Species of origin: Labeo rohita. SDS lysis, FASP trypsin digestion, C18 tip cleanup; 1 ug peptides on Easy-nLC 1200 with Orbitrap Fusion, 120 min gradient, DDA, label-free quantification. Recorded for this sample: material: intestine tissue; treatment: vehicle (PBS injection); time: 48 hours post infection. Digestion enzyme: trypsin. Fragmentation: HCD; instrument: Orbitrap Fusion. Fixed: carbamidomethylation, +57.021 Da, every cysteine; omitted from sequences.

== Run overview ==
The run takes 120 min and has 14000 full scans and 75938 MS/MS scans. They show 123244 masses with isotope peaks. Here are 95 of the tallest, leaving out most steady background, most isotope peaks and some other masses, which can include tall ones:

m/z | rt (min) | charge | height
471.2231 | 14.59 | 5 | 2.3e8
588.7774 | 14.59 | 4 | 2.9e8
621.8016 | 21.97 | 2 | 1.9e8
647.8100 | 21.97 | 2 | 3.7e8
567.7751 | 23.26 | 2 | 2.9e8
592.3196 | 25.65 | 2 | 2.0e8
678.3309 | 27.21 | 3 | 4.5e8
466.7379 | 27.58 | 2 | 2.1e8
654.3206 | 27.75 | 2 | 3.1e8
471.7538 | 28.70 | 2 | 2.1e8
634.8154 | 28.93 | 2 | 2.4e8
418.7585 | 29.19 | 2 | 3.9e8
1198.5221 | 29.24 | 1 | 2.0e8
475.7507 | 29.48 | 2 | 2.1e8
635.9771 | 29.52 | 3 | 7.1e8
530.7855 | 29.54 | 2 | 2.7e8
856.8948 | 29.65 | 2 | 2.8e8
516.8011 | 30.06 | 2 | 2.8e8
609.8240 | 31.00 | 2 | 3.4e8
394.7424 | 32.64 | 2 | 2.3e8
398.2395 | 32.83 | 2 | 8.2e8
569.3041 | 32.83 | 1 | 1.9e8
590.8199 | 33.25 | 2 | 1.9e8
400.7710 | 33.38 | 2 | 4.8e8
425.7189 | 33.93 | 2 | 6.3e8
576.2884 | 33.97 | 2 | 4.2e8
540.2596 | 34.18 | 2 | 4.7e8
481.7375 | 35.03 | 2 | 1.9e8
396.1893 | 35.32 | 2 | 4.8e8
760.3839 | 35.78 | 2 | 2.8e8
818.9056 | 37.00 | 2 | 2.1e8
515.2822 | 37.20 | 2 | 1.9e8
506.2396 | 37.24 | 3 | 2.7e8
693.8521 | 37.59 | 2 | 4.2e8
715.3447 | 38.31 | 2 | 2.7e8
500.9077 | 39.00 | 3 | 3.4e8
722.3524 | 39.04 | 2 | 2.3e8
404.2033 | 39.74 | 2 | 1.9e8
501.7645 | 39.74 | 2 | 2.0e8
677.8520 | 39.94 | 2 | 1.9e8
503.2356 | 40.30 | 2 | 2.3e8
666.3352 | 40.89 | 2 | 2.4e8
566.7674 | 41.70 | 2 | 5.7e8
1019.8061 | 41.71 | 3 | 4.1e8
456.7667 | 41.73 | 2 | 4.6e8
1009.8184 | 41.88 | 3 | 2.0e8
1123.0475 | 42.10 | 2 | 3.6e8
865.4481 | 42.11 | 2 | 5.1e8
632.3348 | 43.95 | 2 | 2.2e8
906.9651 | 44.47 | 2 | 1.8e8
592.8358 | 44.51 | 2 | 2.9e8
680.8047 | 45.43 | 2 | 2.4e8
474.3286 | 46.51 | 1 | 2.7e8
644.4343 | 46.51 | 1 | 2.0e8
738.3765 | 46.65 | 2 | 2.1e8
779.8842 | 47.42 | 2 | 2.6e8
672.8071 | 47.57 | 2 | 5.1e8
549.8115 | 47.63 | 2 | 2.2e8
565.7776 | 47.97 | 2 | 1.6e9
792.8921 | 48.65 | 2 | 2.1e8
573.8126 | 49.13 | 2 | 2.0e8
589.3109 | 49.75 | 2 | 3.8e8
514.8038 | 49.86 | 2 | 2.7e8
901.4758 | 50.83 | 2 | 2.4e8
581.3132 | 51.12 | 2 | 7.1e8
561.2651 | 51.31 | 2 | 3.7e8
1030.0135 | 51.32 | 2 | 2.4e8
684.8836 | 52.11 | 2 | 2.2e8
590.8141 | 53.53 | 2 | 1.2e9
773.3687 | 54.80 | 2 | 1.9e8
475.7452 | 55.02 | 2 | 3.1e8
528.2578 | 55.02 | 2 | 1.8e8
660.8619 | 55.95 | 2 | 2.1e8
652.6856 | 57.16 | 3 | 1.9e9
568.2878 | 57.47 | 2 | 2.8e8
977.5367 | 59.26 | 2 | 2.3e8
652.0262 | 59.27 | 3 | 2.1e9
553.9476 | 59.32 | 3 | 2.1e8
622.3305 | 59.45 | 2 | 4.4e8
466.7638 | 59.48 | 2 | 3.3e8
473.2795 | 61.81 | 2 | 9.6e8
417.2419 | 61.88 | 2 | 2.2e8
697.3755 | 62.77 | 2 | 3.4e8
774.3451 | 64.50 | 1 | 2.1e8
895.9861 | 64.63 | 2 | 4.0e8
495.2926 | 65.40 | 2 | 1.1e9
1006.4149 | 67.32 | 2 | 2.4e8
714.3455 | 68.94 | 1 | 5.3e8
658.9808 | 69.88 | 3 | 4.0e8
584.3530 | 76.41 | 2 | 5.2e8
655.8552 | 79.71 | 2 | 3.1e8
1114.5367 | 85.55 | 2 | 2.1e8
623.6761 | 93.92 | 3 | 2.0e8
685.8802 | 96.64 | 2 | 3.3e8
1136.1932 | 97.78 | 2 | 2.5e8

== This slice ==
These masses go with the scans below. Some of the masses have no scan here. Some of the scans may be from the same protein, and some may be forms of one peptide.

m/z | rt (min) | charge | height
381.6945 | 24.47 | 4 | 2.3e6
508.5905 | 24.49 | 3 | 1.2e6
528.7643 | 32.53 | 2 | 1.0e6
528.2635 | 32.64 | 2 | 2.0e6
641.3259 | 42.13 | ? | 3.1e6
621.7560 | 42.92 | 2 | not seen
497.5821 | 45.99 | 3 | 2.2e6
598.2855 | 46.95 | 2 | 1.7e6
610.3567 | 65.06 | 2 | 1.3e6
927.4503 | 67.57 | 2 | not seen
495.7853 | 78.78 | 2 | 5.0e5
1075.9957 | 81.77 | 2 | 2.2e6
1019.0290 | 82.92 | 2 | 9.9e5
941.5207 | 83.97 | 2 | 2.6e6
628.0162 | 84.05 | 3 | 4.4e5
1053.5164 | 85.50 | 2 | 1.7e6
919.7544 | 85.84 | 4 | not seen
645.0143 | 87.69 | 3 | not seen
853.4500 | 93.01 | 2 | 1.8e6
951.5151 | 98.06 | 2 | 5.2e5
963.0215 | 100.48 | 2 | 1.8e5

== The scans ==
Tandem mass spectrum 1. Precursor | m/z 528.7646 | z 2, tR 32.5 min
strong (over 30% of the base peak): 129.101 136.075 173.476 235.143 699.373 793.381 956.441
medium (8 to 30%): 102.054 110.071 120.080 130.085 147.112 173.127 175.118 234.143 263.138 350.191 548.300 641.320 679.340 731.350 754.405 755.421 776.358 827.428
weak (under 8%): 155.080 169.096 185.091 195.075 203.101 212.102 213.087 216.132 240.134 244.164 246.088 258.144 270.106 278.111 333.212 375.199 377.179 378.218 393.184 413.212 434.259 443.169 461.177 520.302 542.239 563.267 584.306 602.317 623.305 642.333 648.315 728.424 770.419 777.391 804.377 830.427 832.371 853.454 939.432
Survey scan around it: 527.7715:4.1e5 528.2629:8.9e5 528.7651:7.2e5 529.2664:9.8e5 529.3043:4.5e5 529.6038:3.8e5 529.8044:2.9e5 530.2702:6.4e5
Best candidate: VYNMNTVSK at M+1
Probability: 99%
Peak annotations: y1-H2O 129.101 | y1-NH3 130.085 | imm. Y 136.075 | y1 147.112 | y2-H2O 216.132 | y2 234.143 | a2 235.143 | int NM 246.088 | b2 263.138 | int YN 278.111 | y3 333.212 | b3 377.179 | y4 434.259 | int NMNT 461.177 | y5 548.300 | y6 679.340 | y7-NH3 776.358 | y7 793.381 | y8 956.441

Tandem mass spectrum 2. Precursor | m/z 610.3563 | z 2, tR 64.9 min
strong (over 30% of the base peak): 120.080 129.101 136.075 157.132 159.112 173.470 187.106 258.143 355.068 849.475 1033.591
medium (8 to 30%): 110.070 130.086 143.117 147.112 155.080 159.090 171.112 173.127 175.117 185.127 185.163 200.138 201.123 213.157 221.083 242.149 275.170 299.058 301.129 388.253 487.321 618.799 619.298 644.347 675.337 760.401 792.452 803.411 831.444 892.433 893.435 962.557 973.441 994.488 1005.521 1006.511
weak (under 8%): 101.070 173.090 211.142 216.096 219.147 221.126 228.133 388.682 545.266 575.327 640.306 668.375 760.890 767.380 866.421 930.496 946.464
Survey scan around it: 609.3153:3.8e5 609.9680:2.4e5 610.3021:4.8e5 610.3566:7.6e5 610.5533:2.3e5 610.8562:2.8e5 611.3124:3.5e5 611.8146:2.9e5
Best candidate: SVALGGTFVLQK
Probability: 99%
Peak annotations: imm. Q 101.070 | imm. F 120.080 | y1-H2O 129.101 | y1-NH3 130.086 | int VA-CO 143.117 | y1 147.112 | int AL-CO 157.132 | a2 159.112 | int VA 171.112 | int AL 185.127 | int VL-CO 185.163 | b2 187.106 | int VL 213.157 | int GGT 216.096 | int LGG 228.133 | int LQ 242.149 | b3 258.143 | y2 275.170 | y3 388.253 | y4 487.321 | y7 792.452 | y8 849.475 | y9 962.557 | y10 1033.591

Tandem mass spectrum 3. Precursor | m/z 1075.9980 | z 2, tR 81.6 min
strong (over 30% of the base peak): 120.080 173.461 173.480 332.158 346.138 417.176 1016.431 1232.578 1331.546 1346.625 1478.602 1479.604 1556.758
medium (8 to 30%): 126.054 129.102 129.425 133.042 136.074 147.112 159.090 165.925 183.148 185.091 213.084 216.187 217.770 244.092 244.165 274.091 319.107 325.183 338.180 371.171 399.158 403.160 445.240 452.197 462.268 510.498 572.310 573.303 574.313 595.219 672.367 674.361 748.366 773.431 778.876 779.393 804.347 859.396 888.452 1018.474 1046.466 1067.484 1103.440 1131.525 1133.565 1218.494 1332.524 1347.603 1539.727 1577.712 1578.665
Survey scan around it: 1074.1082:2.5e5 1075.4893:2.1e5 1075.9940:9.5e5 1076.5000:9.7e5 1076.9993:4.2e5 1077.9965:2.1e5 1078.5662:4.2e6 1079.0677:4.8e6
Best candidate: EFSACPLNTNEDVNNWLK
Probability: 90%
Peak annotations: imm. F 120.080 | y1-H2O 129.102 | imm. C(cam) 133.042 | y1 147.112 | imm. W 159.090 | int SAC 319.107 | int PLN 325.183 | b3-H2O 346.138 | int CPL 371.171 | b4-H2O 417.176 | b5 595.219 | y5 674.361 | y6 773.431 | y13^2+ 778.876 | y7 888.452 | prec-NH3^2+ 1067.484 | y9 1131.525 | y10 1232.578 | y11 1346.625 | y13-NH3 1539.727 | y13 1556.758

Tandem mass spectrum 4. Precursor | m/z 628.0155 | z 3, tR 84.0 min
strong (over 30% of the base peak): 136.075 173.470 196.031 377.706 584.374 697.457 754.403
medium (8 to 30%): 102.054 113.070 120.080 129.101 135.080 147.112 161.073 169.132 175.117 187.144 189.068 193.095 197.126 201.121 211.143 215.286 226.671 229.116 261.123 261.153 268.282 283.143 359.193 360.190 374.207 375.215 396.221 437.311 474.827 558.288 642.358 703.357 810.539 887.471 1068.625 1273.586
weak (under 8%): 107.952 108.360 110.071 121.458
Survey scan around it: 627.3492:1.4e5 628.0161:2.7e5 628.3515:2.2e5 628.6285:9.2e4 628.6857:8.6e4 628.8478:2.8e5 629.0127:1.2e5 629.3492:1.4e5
Best candidate: ITDVGGVPYLIPVAQPDK
Probability: 90%
Peak annotations: y1-H2O 129.101 | imm. Y 136.075 | y1 147.112 | a2 187.144 | b2-H2O 197.126 | y3 359.193 | int VPY 360.190 | int PYL 374.207 | y7^2+ 377.706 | int PVAQ 396.221 | y5 558.288 | b7 642.358 | y7 754.403

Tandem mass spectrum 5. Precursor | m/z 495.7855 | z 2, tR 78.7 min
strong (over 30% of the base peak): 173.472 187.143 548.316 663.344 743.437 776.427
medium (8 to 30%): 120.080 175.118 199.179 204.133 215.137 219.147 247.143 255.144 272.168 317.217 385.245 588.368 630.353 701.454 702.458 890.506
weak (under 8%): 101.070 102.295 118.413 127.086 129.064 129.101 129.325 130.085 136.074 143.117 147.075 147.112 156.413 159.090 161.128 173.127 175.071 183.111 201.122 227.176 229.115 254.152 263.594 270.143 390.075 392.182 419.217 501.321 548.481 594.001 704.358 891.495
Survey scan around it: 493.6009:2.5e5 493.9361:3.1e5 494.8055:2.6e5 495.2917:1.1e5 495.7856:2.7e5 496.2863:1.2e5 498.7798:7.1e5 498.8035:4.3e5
Best candidate: TLLDYLPR
Probability: 98%
Peak annotations: imm. Y 136.074 | y1 175.118 | a2 187.143 | int LL-CO 199.179 | int LD-CO 201.122 | b2 215.137 | int LL 227.176 | int LD 229.115 | y2-NH3 255.144 | y2 272.168 | int LDY 392.182 | y4 548.316 | y5 663.344 | y6 776.427

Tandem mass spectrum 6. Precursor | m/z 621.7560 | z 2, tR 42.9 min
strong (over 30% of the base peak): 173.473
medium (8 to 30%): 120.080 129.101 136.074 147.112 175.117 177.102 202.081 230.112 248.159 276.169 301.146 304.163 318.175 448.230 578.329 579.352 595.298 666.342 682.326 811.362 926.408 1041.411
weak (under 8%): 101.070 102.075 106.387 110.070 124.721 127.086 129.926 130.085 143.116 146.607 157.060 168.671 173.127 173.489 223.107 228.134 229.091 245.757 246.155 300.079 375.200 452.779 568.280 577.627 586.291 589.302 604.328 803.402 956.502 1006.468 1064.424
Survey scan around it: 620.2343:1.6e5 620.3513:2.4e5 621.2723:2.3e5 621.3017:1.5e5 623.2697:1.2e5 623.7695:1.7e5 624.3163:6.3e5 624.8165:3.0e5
Best candidate: SNDDESFAMAR
Probability: 99%
Peak annotations: imm. F 120.080 | y1 175.117 | b2 202.081 | y2 246.155 | b3-NH3 300.079 | y4 448.230 | y5 595.298 | y6 682.326 | y7 811.362 | y8 926.408 | y9 1041.411

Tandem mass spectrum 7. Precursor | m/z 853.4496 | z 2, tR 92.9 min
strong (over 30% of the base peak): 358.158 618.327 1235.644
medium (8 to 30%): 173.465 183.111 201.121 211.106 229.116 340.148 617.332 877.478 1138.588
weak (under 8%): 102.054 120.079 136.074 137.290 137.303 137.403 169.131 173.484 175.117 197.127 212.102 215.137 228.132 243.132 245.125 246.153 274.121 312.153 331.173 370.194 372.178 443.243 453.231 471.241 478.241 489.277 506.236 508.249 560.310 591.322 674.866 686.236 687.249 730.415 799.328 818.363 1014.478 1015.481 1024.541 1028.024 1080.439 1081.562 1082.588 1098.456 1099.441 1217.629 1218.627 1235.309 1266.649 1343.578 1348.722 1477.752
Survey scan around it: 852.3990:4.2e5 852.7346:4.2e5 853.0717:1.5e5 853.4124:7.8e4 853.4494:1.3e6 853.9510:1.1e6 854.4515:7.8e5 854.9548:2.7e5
Best candidate: EVELPGGFFLGAGAVSR
Probability: 99%
Peak annotations: a1 102.054 | imm. F 120.079 | y1 175.117 | a2 201.121 | b2-H2O 211.106 | int PGG 212.102 | int EL-CO 215.137 | int GAV 228.132 | b2 229.116 | int EL 243.132 | y2-NH3 245.125 | b3-H2O 340.148 | b3 358.158 | a4 443.243 | b4-H2O 453.231 | b4 471.241 | y5 489.277 | int PGGFF 506.236 | y6 560.310 | y7 617.332 | y13^2+ 618.327 | y14^2+ 674.866 | y8 730.415 | y9 877.478 | y10 1024.541 | y11 1081.562 | y12 1138.588 | y13-NH3 1218.627 | y13 1235.644 | y14 1348.722 | y15 1477.752

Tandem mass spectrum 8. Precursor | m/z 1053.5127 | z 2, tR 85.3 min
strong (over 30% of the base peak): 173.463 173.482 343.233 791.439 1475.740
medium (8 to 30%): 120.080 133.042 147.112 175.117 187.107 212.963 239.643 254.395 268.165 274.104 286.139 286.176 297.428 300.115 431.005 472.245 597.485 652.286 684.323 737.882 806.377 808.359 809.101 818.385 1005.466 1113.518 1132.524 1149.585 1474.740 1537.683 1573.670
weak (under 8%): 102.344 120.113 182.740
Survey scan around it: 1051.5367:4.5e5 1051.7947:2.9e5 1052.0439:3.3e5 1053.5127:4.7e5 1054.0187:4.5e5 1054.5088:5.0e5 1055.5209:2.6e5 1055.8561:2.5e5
Best candidate: VSVADCPDLTQEPFGFPVK
Probability: 90%
Peak annotations: imm. F 120.080 | imm. C(cam) 133.042 | y1 147.112 | b2 187.107 | b3-H2O 268.165 | int VAD 286.139 | b3 286.176 | y3 343.233 | b5 472.245 | int PDLTQE 684.323 | y13^2+ 737.882 | y7 791.439 | y10 1149.585 | y13 1474.740

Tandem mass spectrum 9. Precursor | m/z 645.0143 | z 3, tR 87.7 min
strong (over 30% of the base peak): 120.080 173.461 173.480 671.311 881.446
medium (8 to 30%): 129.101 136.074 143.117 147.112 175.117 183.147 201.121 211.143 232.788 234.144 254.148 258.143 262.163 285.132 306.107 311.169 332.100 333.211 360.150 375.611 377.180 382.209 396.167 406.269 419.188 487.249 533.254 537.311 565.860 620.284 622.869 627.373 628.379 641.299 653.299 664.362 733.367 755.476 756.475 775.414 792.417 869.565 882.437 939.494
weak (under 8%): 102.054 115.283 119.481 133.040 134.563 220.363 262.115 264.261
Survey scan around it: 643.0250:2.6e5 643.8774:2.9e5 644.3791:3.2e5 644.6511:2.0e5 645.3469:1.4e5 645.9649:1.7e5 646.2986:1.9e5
Best candidate: HFEVSAPLIFQTVMVSK
Probability: 99%
Peak annotations: imm. E 102.054 | imm. F 120.080 | y1-H2O 129.101 | y1 147.112 | y2 234.144 | int VSA 258.143 | b2 285.132 | y3 333.211 | int FQT 377.180 | b3-H2O 396.167 | b6-H2O 653.299 | y6 664.362 | b6 671.311 | y7 792.417 | b8 881.446 | y8 939.494

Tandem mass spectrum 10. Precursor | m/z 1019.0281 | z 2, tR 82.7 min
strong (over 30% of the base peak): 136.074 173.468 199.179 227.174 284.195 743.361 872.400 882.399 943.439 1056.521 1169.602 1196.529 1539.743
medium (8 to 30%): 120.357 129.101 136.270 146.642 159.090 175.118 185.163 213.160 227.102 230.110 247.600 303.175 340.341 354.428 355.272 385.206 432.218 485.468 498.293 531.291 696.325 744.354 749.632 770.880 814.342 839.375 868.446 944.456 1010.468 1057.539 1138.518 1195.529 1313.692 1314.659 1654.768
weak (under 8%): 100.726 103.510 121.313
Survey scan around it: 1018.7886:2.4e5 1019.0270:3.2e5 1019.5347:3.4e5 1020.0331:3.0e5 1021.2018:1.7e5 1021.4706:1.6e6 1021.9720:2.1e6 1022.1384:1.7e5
Best candidate: IIGVDPEGSILAEPDELNR
Probability: 99%
Peak annotations: y1 175.118 | a2 199.179 | int PE 227.102 | b2 227.174 | b3 284.195 | int IGVD 385.206 | b5 498.293 | y4 531.291 | y6 743.361 | b9 868.446 | y7 872.400 | y8 943.439 | y9 1056.521 | y10 1169.602 | y14 1539.743 | y15 1654.768
Further peaks fit a co-eluting peptide: VLWDDKYTNDLEDSYGQQWTYEQR [z=3] - b2 213.160 | y2 303.175 | y3 432.218 | y5 696.325 | y6 882.399 | y8 1138.518

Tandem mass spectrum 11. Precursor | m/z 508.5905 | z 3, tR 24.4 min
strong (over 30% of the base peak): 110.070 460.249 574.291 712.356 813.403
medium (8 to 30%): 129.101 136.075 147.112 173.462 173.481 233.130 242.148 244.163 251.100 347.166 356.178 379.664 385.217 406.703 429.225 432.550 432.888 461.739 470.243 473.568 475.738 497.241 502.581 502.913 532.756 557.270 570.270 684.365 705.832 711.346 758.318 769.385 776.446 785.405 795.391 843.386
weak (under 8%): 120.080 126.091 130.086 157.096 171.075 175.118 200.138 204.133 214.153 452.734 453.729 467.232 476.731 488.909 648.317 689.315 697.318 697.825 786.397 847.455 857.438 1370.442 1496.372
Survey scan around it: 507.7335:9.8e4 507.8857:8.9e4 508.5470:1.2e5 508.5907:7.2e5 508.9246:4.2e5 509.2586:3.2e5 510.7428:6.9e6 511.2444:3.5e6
Best candidate: IDRPTETHNIGRD
Probability: 99%
Peak annotations: imm. H 110.070 | y3 347.166 | y6^2+ 356.178 | b3 385.217 | y7^2+ 406.703 | y11^3+ 432.550 | y11^3+ isotope 432.888 | y4 460.249 | b8^2+ 475.738 | prec-H2O^3+ 502.581 | prec-NH3^3+ 502.913 | b9^2+ 532.756 | y5-NH3 557.270 | y10^2+ 570.270 | y5 574.291 | y11^2+ 648.317 | a6 684.365 | y12-NH3^2+ 697.318 | y12-NH3^2+ isotope 697.825 | y12^2+ 705.832 | y6 711.346 | b6 712.356 | a7 785.405 | b7-H2O 795.391 | b7 813.403

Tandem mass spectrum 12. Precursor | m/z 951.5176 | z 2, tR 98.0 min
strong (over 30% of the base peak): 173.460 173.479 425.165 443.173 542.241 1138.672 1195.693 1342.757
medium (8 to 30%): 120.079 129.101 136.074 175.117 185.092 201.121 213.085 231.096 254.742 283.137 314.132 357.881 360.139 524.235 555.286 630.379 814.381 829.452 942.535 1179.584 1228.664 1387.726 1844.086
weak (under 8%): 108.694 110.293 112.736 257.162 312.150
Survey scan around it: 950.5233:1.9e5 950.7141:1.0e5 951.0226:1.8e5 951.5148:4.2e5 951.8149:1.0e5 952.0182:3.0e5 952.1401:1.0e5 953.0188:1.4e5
Best candidate: ETETVFGPVIQAGLEALK
Probability: 90%
Peak annotations: imm. F 120.079 | y1-H2O 129.101 | int TV 201.121 | b2-H2O 213.085 | b2 231.096 | b3 360.139 | b4-H2O 443.173 | b5-H2O 542.241 | y6 630.379 | y11 1138.672 | y12 1195.693 | y13 1342.757

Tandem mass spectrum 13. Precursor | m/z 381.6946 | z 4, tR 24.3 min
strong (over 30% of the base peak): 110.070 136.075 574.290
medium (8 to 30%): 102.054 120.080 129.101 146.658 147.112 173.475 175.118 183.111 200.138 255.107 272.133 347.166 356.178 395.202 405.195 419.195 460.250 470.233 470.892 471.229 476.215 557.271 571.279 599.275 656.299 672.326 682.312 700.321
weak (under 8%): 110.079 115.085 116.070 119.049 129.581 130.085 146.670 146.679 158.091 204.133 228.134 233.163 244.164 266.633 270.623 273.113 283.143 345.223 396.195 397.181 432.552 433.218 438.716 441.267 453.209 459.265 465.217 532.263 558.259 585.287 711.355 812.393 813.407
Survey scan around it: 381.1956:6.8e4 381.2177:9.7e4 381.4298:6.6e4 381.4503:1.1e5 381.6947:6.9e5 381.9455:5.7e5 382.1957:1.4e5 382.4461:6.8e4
Same neutral mass as scan 11, in a different charge state and at about the same time. The peaks in common include scan 11's b7, y3, y4, y5, y6, y6^2+ and y11^3+.
Best candidate: IDRPTETHNIGRD
Probability: 99%
Peak annotations: imm. E 102.054 | imm. H 110.070 | y2-H2O 272.133 | y3 347.166 | y6^2+ 356.178 | y11^3+ 432.552 | y4 460.250 | int DRPT 470.233 | y12^3+ 470.892 | y8^2+ 471.229 | y5-NH3 557.271 | y5 574.290 | y6 711.355 | y7 812.393 | b7 813.407

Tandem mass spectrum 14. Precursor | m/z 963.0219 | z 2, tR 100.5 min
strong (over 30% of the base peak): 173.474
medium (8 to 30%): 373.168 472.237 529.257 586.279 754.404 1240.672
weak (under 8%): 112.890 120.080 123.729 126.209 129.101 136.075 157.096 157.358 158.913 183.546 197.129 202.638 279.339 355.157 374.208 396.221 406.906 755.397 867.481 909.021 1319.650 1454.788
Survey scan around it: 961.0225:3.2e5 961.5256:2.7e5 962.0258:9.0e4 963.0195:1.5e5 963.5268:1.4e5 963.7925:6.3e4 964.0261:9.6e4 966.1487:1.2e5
Best candidate: [Carbamyl]-ITDVGGVPYLIPVAQPDK
Probability: 40%
Alternative assignments: something unlisted - 60%
Peak annotations: a1 129.101 | imm. Y 136.075 | b1 157.096 | int VP 197.129 | b3-H2O 355.157 | b3 373.168 | int PVAQ 396.221 | b4 472.237 | b5 529.257 | b6 586.279 | y7 754.404 | y8 867.481 | y11 1240.672

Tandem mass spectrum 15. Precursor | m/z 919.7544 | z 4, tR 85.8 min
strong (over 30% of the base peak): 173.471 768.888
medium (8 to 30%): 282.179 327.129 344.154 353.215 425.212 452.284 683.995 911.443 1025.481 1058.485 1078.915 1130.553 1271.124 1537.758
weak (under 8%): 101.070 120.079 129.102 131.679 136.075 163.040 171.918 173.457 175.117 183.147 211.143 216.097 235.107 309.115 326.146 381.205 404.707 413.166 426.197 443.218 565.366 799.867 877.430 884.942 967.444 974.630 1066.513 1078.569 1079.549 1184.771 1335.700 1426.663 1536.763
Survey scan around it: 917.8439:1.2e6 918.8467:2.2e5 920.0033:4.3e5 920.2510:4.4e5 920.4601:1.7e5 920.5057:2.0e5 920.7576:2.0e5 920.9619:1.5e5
Best candidate: QSQVPLAAVIKPLAPLPADETPPYLVDHGESGPIR
Probability: 90%
Peak annotations: a1 101.070 | imm. Y 136.075 | y1 175.117 | b2 216.097 | int PLA 282.179 | b3-H2O 326.146 | b3-NH3 327.129 | b3 344.154 | int PLAA 353.215 | b4-H2O 425.212 | b4-NH3 426.197 | b4 443.218 | int PLAAV 452.284 | int PLAAVI 565.366 | y19^3+ 683.995 | y14^2+ 768.888 | y9 967.444 | y19^2+ 1025.481 | y10 1066.513 | y31^3+ 1078.569 | b31^3+ 1078.915 | y21^2+ 1130.553 | y24^2+ 1271.124 | y14 1536.763 | y14 isotope 1537.758

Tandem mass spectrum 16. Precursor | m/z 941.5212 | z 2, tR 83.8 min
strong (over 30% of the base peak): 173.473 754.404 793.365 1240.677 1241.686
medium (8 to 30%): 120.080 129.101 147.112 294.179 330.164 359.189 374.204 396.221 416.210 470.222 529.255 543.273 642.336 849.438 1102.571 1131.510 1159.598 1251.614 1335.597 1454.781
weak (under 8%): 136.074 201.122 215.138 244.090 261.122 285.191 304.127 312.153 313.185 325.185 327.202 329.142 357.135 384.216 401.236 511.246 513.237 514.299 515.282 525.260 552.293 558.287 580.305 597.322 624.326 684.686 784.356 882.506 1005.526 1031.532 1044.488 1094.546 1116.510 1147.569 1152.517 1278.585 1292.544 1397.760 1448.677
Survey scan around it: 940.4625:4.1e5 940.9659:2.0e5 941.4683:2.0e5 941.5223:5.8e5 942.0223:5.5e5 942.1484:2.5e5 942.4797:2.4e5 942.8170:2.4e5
The same neutral mass as scan 4, at another charge and at about the same time. Recurring here: scan 4's y1, y3, y5 and y7.
Best candidate: ITDVGGVPYLIPVAQPDK
Probability: 90%
Peak annotations: y1-H2O 129.101 | imm. Y 136.074 | y1 147.112 | b2 215.138 | b3-H2O 312.153 | int VGGV 313.185 | int DVGG 329.142 | b3 330.164 | y3 359.189 | int PYL 374.204 | int PVAQ 396.221 | y4-NH3 470.222 | a6 515.282 | b6-H2O 525.260 | b6 543.273 | y5 558.287 | b7-H2O 624.326 | b7 642.336 | y7 754.404 | y11 1240.677 | y11 isotope 1241.686

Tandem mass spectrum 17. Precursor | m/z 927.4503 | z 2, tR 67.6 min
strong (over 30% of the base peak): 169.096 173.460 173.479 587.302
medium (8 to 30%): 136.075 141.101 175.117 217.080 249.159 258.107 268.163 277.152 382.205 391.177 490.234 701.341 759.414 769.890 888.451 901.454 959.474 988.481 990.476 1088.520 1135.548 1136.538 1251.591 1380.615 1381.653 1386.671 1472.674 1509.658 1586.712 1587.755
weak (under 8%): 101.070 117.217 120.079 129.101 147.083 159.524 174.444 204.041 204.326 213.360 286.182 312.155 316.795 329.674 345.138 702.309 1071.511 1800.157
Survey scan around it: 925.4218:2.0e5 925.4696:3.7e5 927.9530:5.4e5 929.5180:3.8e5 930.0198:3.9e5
Best candidate: PAVNSSYFSSINPVDEK
Probability: 99%
Peak annotations: imm. F 120.079 | y1-H2O 129.101 | imm. Y 136.075 | a2 141.101 | b2 169.096 | b3 268.163 | b4 382.205 | y3 391.177 | y5 587.302 | y6 701.341 | b7-NH3 702.309 | y8 901.454 | y9 988.481 | y10 1135.548 | y13 1472.674 | y14 1586.712

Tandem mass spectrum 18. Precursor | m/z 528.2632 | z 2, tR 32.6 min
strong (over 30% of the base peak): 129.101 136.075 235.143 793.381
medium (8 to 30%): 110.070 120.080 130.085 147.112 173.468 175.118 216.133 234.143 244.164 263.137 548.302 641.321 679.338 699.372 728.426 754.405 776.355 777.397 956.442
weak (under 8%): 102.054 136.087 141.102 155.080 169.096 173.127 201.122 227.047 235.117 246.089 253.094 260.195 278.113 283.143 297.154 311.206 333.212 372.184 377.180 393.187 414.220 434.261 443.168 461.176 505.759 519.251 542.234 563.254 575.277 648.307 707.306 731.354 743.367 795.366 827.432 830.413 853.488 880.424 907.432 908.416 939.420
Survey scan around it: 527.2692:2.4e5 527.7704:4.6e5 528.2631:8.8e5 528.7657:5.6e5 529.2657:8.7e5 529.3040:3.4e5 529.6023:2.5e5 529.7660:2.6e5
Best candidate: VYNMNTVSK
Probability: 99%
Peak annotations: y1-H2O 129.101 | y1-NH3 130.085 | imm. Y 136.075 | y1 147.112 | int TV-CO 173.127 | int TV 201.122 | y2-H2O 216.133 | y2 234.143 | a2 235.143 | int NM 246.089 | b2 263.137 | int YN 278.113 | y3 333.212 | b3 377.180 | y4 434.261 | int NMNT 461.176 | prec-H2O^2+ 519.251 | y5 548.302 | y6 679.338 | y7-NH3 776.355 | y7 793.381 | y8-NH3 939.420 | y8 956.442

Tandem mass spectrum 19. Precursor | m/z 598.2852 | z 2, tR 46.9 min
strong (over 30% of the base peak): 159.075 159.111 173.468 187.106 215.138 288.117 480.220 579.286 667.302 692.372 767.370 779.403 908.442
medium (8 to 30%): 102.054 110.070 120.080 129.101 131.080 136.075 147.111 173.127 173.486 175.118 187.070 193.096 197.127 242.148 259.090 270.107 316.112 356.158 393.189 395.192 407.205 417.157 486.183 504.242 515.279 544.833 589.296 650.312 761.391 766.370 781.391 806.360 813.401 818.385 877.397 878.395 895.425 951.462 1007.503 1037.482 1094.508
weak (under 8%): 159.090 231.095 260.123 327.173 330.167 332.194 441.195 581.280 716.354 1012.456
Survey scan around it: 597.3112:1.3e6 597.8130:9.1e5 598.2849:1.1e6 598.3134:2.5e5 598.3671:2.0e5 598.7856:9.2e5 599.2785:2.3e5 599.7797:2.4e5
Best candidate: TGEESLVSSMR
Probability: 99%
Peak annotations: imm. E 102.054 | a2 131.080 | b2 159.075 | int VS-CO 159.111 | y1 175.118 | int GE 187.070 | int VS 187.106 | int EE-CO 231.095 | int EE 259.090 | a3 260.123 | b3-H2O 270.107 | b3 288.117 | int GEE 316.112 | int ESL 330.167 | y3 393.189 | b4 417.157 | y4 480.220 | b5-H2O 486.183 | y5 579.286 | y6 692.372 | y7-H2O 761.391 | y7 779.403 | y8 908.442 | y9 1037.482 | y10 1094.508

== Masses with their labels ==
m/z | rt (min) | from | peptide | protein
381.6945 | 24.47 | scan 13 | IDRPTETHNIGRD | Ester hydrolase C11orf54-like protein (A0A498N1E7)
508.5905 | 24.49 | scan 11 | IDRPTETHNIGRD | Ester hydrolase C11orf54-like protein (A0A498N1E7)
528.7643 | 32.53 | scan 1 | VYNMNTVSK at M+1 | Ester hydrolase C11orf54-like protein (A0A498N1E7)
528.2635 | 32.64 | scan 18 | VYNMNTVSK | Ester hydrolase C11orf54-like protein (A0A498N1E7)
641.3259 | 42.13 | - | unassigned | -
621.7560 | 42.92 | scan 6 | SNDDESFAMAR | Cystathionine beta-synthase (A0A498LC17)
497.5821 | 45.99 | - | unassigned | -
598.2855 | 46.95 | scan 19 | TGEESLVSSMR | Ester hydrolase C11orf54-like protein (A0A498N1E7)
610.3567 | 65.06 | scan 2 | SVALGGTFVLQK | Ester hydrolase C11orf54-like protein (A0A498N1E7)
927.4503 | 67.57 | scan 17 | PAVNSSYFSSINPVDEK | Ester hydrolase C11orf54-like protein (A0A498N1E7)
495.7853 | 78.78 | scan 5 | TLLDYLPR | Transport Sec24C-like isoform X2 (A0A498LXN0)
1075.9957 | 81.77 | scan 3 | EFSACPLNTNEDVNNWLK | Ester hydrolase C11orf54-like protein (A0A498N1E7)
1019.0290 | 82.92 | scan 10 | IIGVDPEGSILAEPDELNR | Cystathionine beta-synthase (A0A498LC17)
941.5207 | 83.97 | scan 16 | ITDVGGVPYLIPVAQPDK | Ester hydrolase C11orf54-like protein (A0A498N1E7)
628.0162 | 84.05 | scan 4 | ITDVGGVPYLIPVAQPDK | Ester hydrolase C11orf54-like protein (A0A498N1E7)
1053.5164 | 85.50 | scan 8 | VSVADCPDLTQEPFGFPVK | Ester hydrolase C11orf54-like protein (A0A498N1E7)
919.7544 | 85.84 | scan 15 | QSQVPLAAVIKPLAPLPADETPPYLVDHGESGPIR | Transport Sec24C-like isoform X2 (A0A498LXN0)
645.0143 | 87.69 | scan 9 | HFEVSAPLIFQTVMVSK | Ester hydrolase C11orf54-like protein (A0A498N1E7)
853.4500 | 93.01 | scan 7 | EVELPGGFFLGAGAVSR | Ester hydrolase C11orf54-like protein (A0A498N1E7)
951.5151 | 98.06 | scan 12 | ETETVFGPVIQAGLEALK | Transport Sec24C-like isoform X2 (A0A498LXN0)
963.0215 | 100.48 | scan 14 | [Carbamyl]-ITDVGGVPYLIPVAQPDK (only a guess) | Ester hydrolase C11orf54-like protein (A0A498N1E7), if the peptide is right

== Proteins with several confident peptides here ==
- Scans 1, 2, 3, 4, 7, 8, 9, 11, 13, 16, 17, 18 and 19: 10 peptides of Ester hydrolase C11orf54-like protein (ROHU_023316, A0A498N1E7). These scans cover residues 17-35, 43-86, 107-123, 163-173, 184-195, 206-240 and 287-299 of its 299 residues. Scan 14 may belong here too.
- Scans 5, 12 and 15: 3 peptides of Transport Sec24C-like isoform X2 (ROHU_030949, A0A498LXN0). These scans cover residues 565-599, 704-711 and 789-806 of its 1269 residues.
- Scans 6 and 10: 2 peptides of Cystathionine beta-synthase (ROHU_013718, A0A498LC17). These scans cover residues 398-416 and 447-457 of its 791 residues.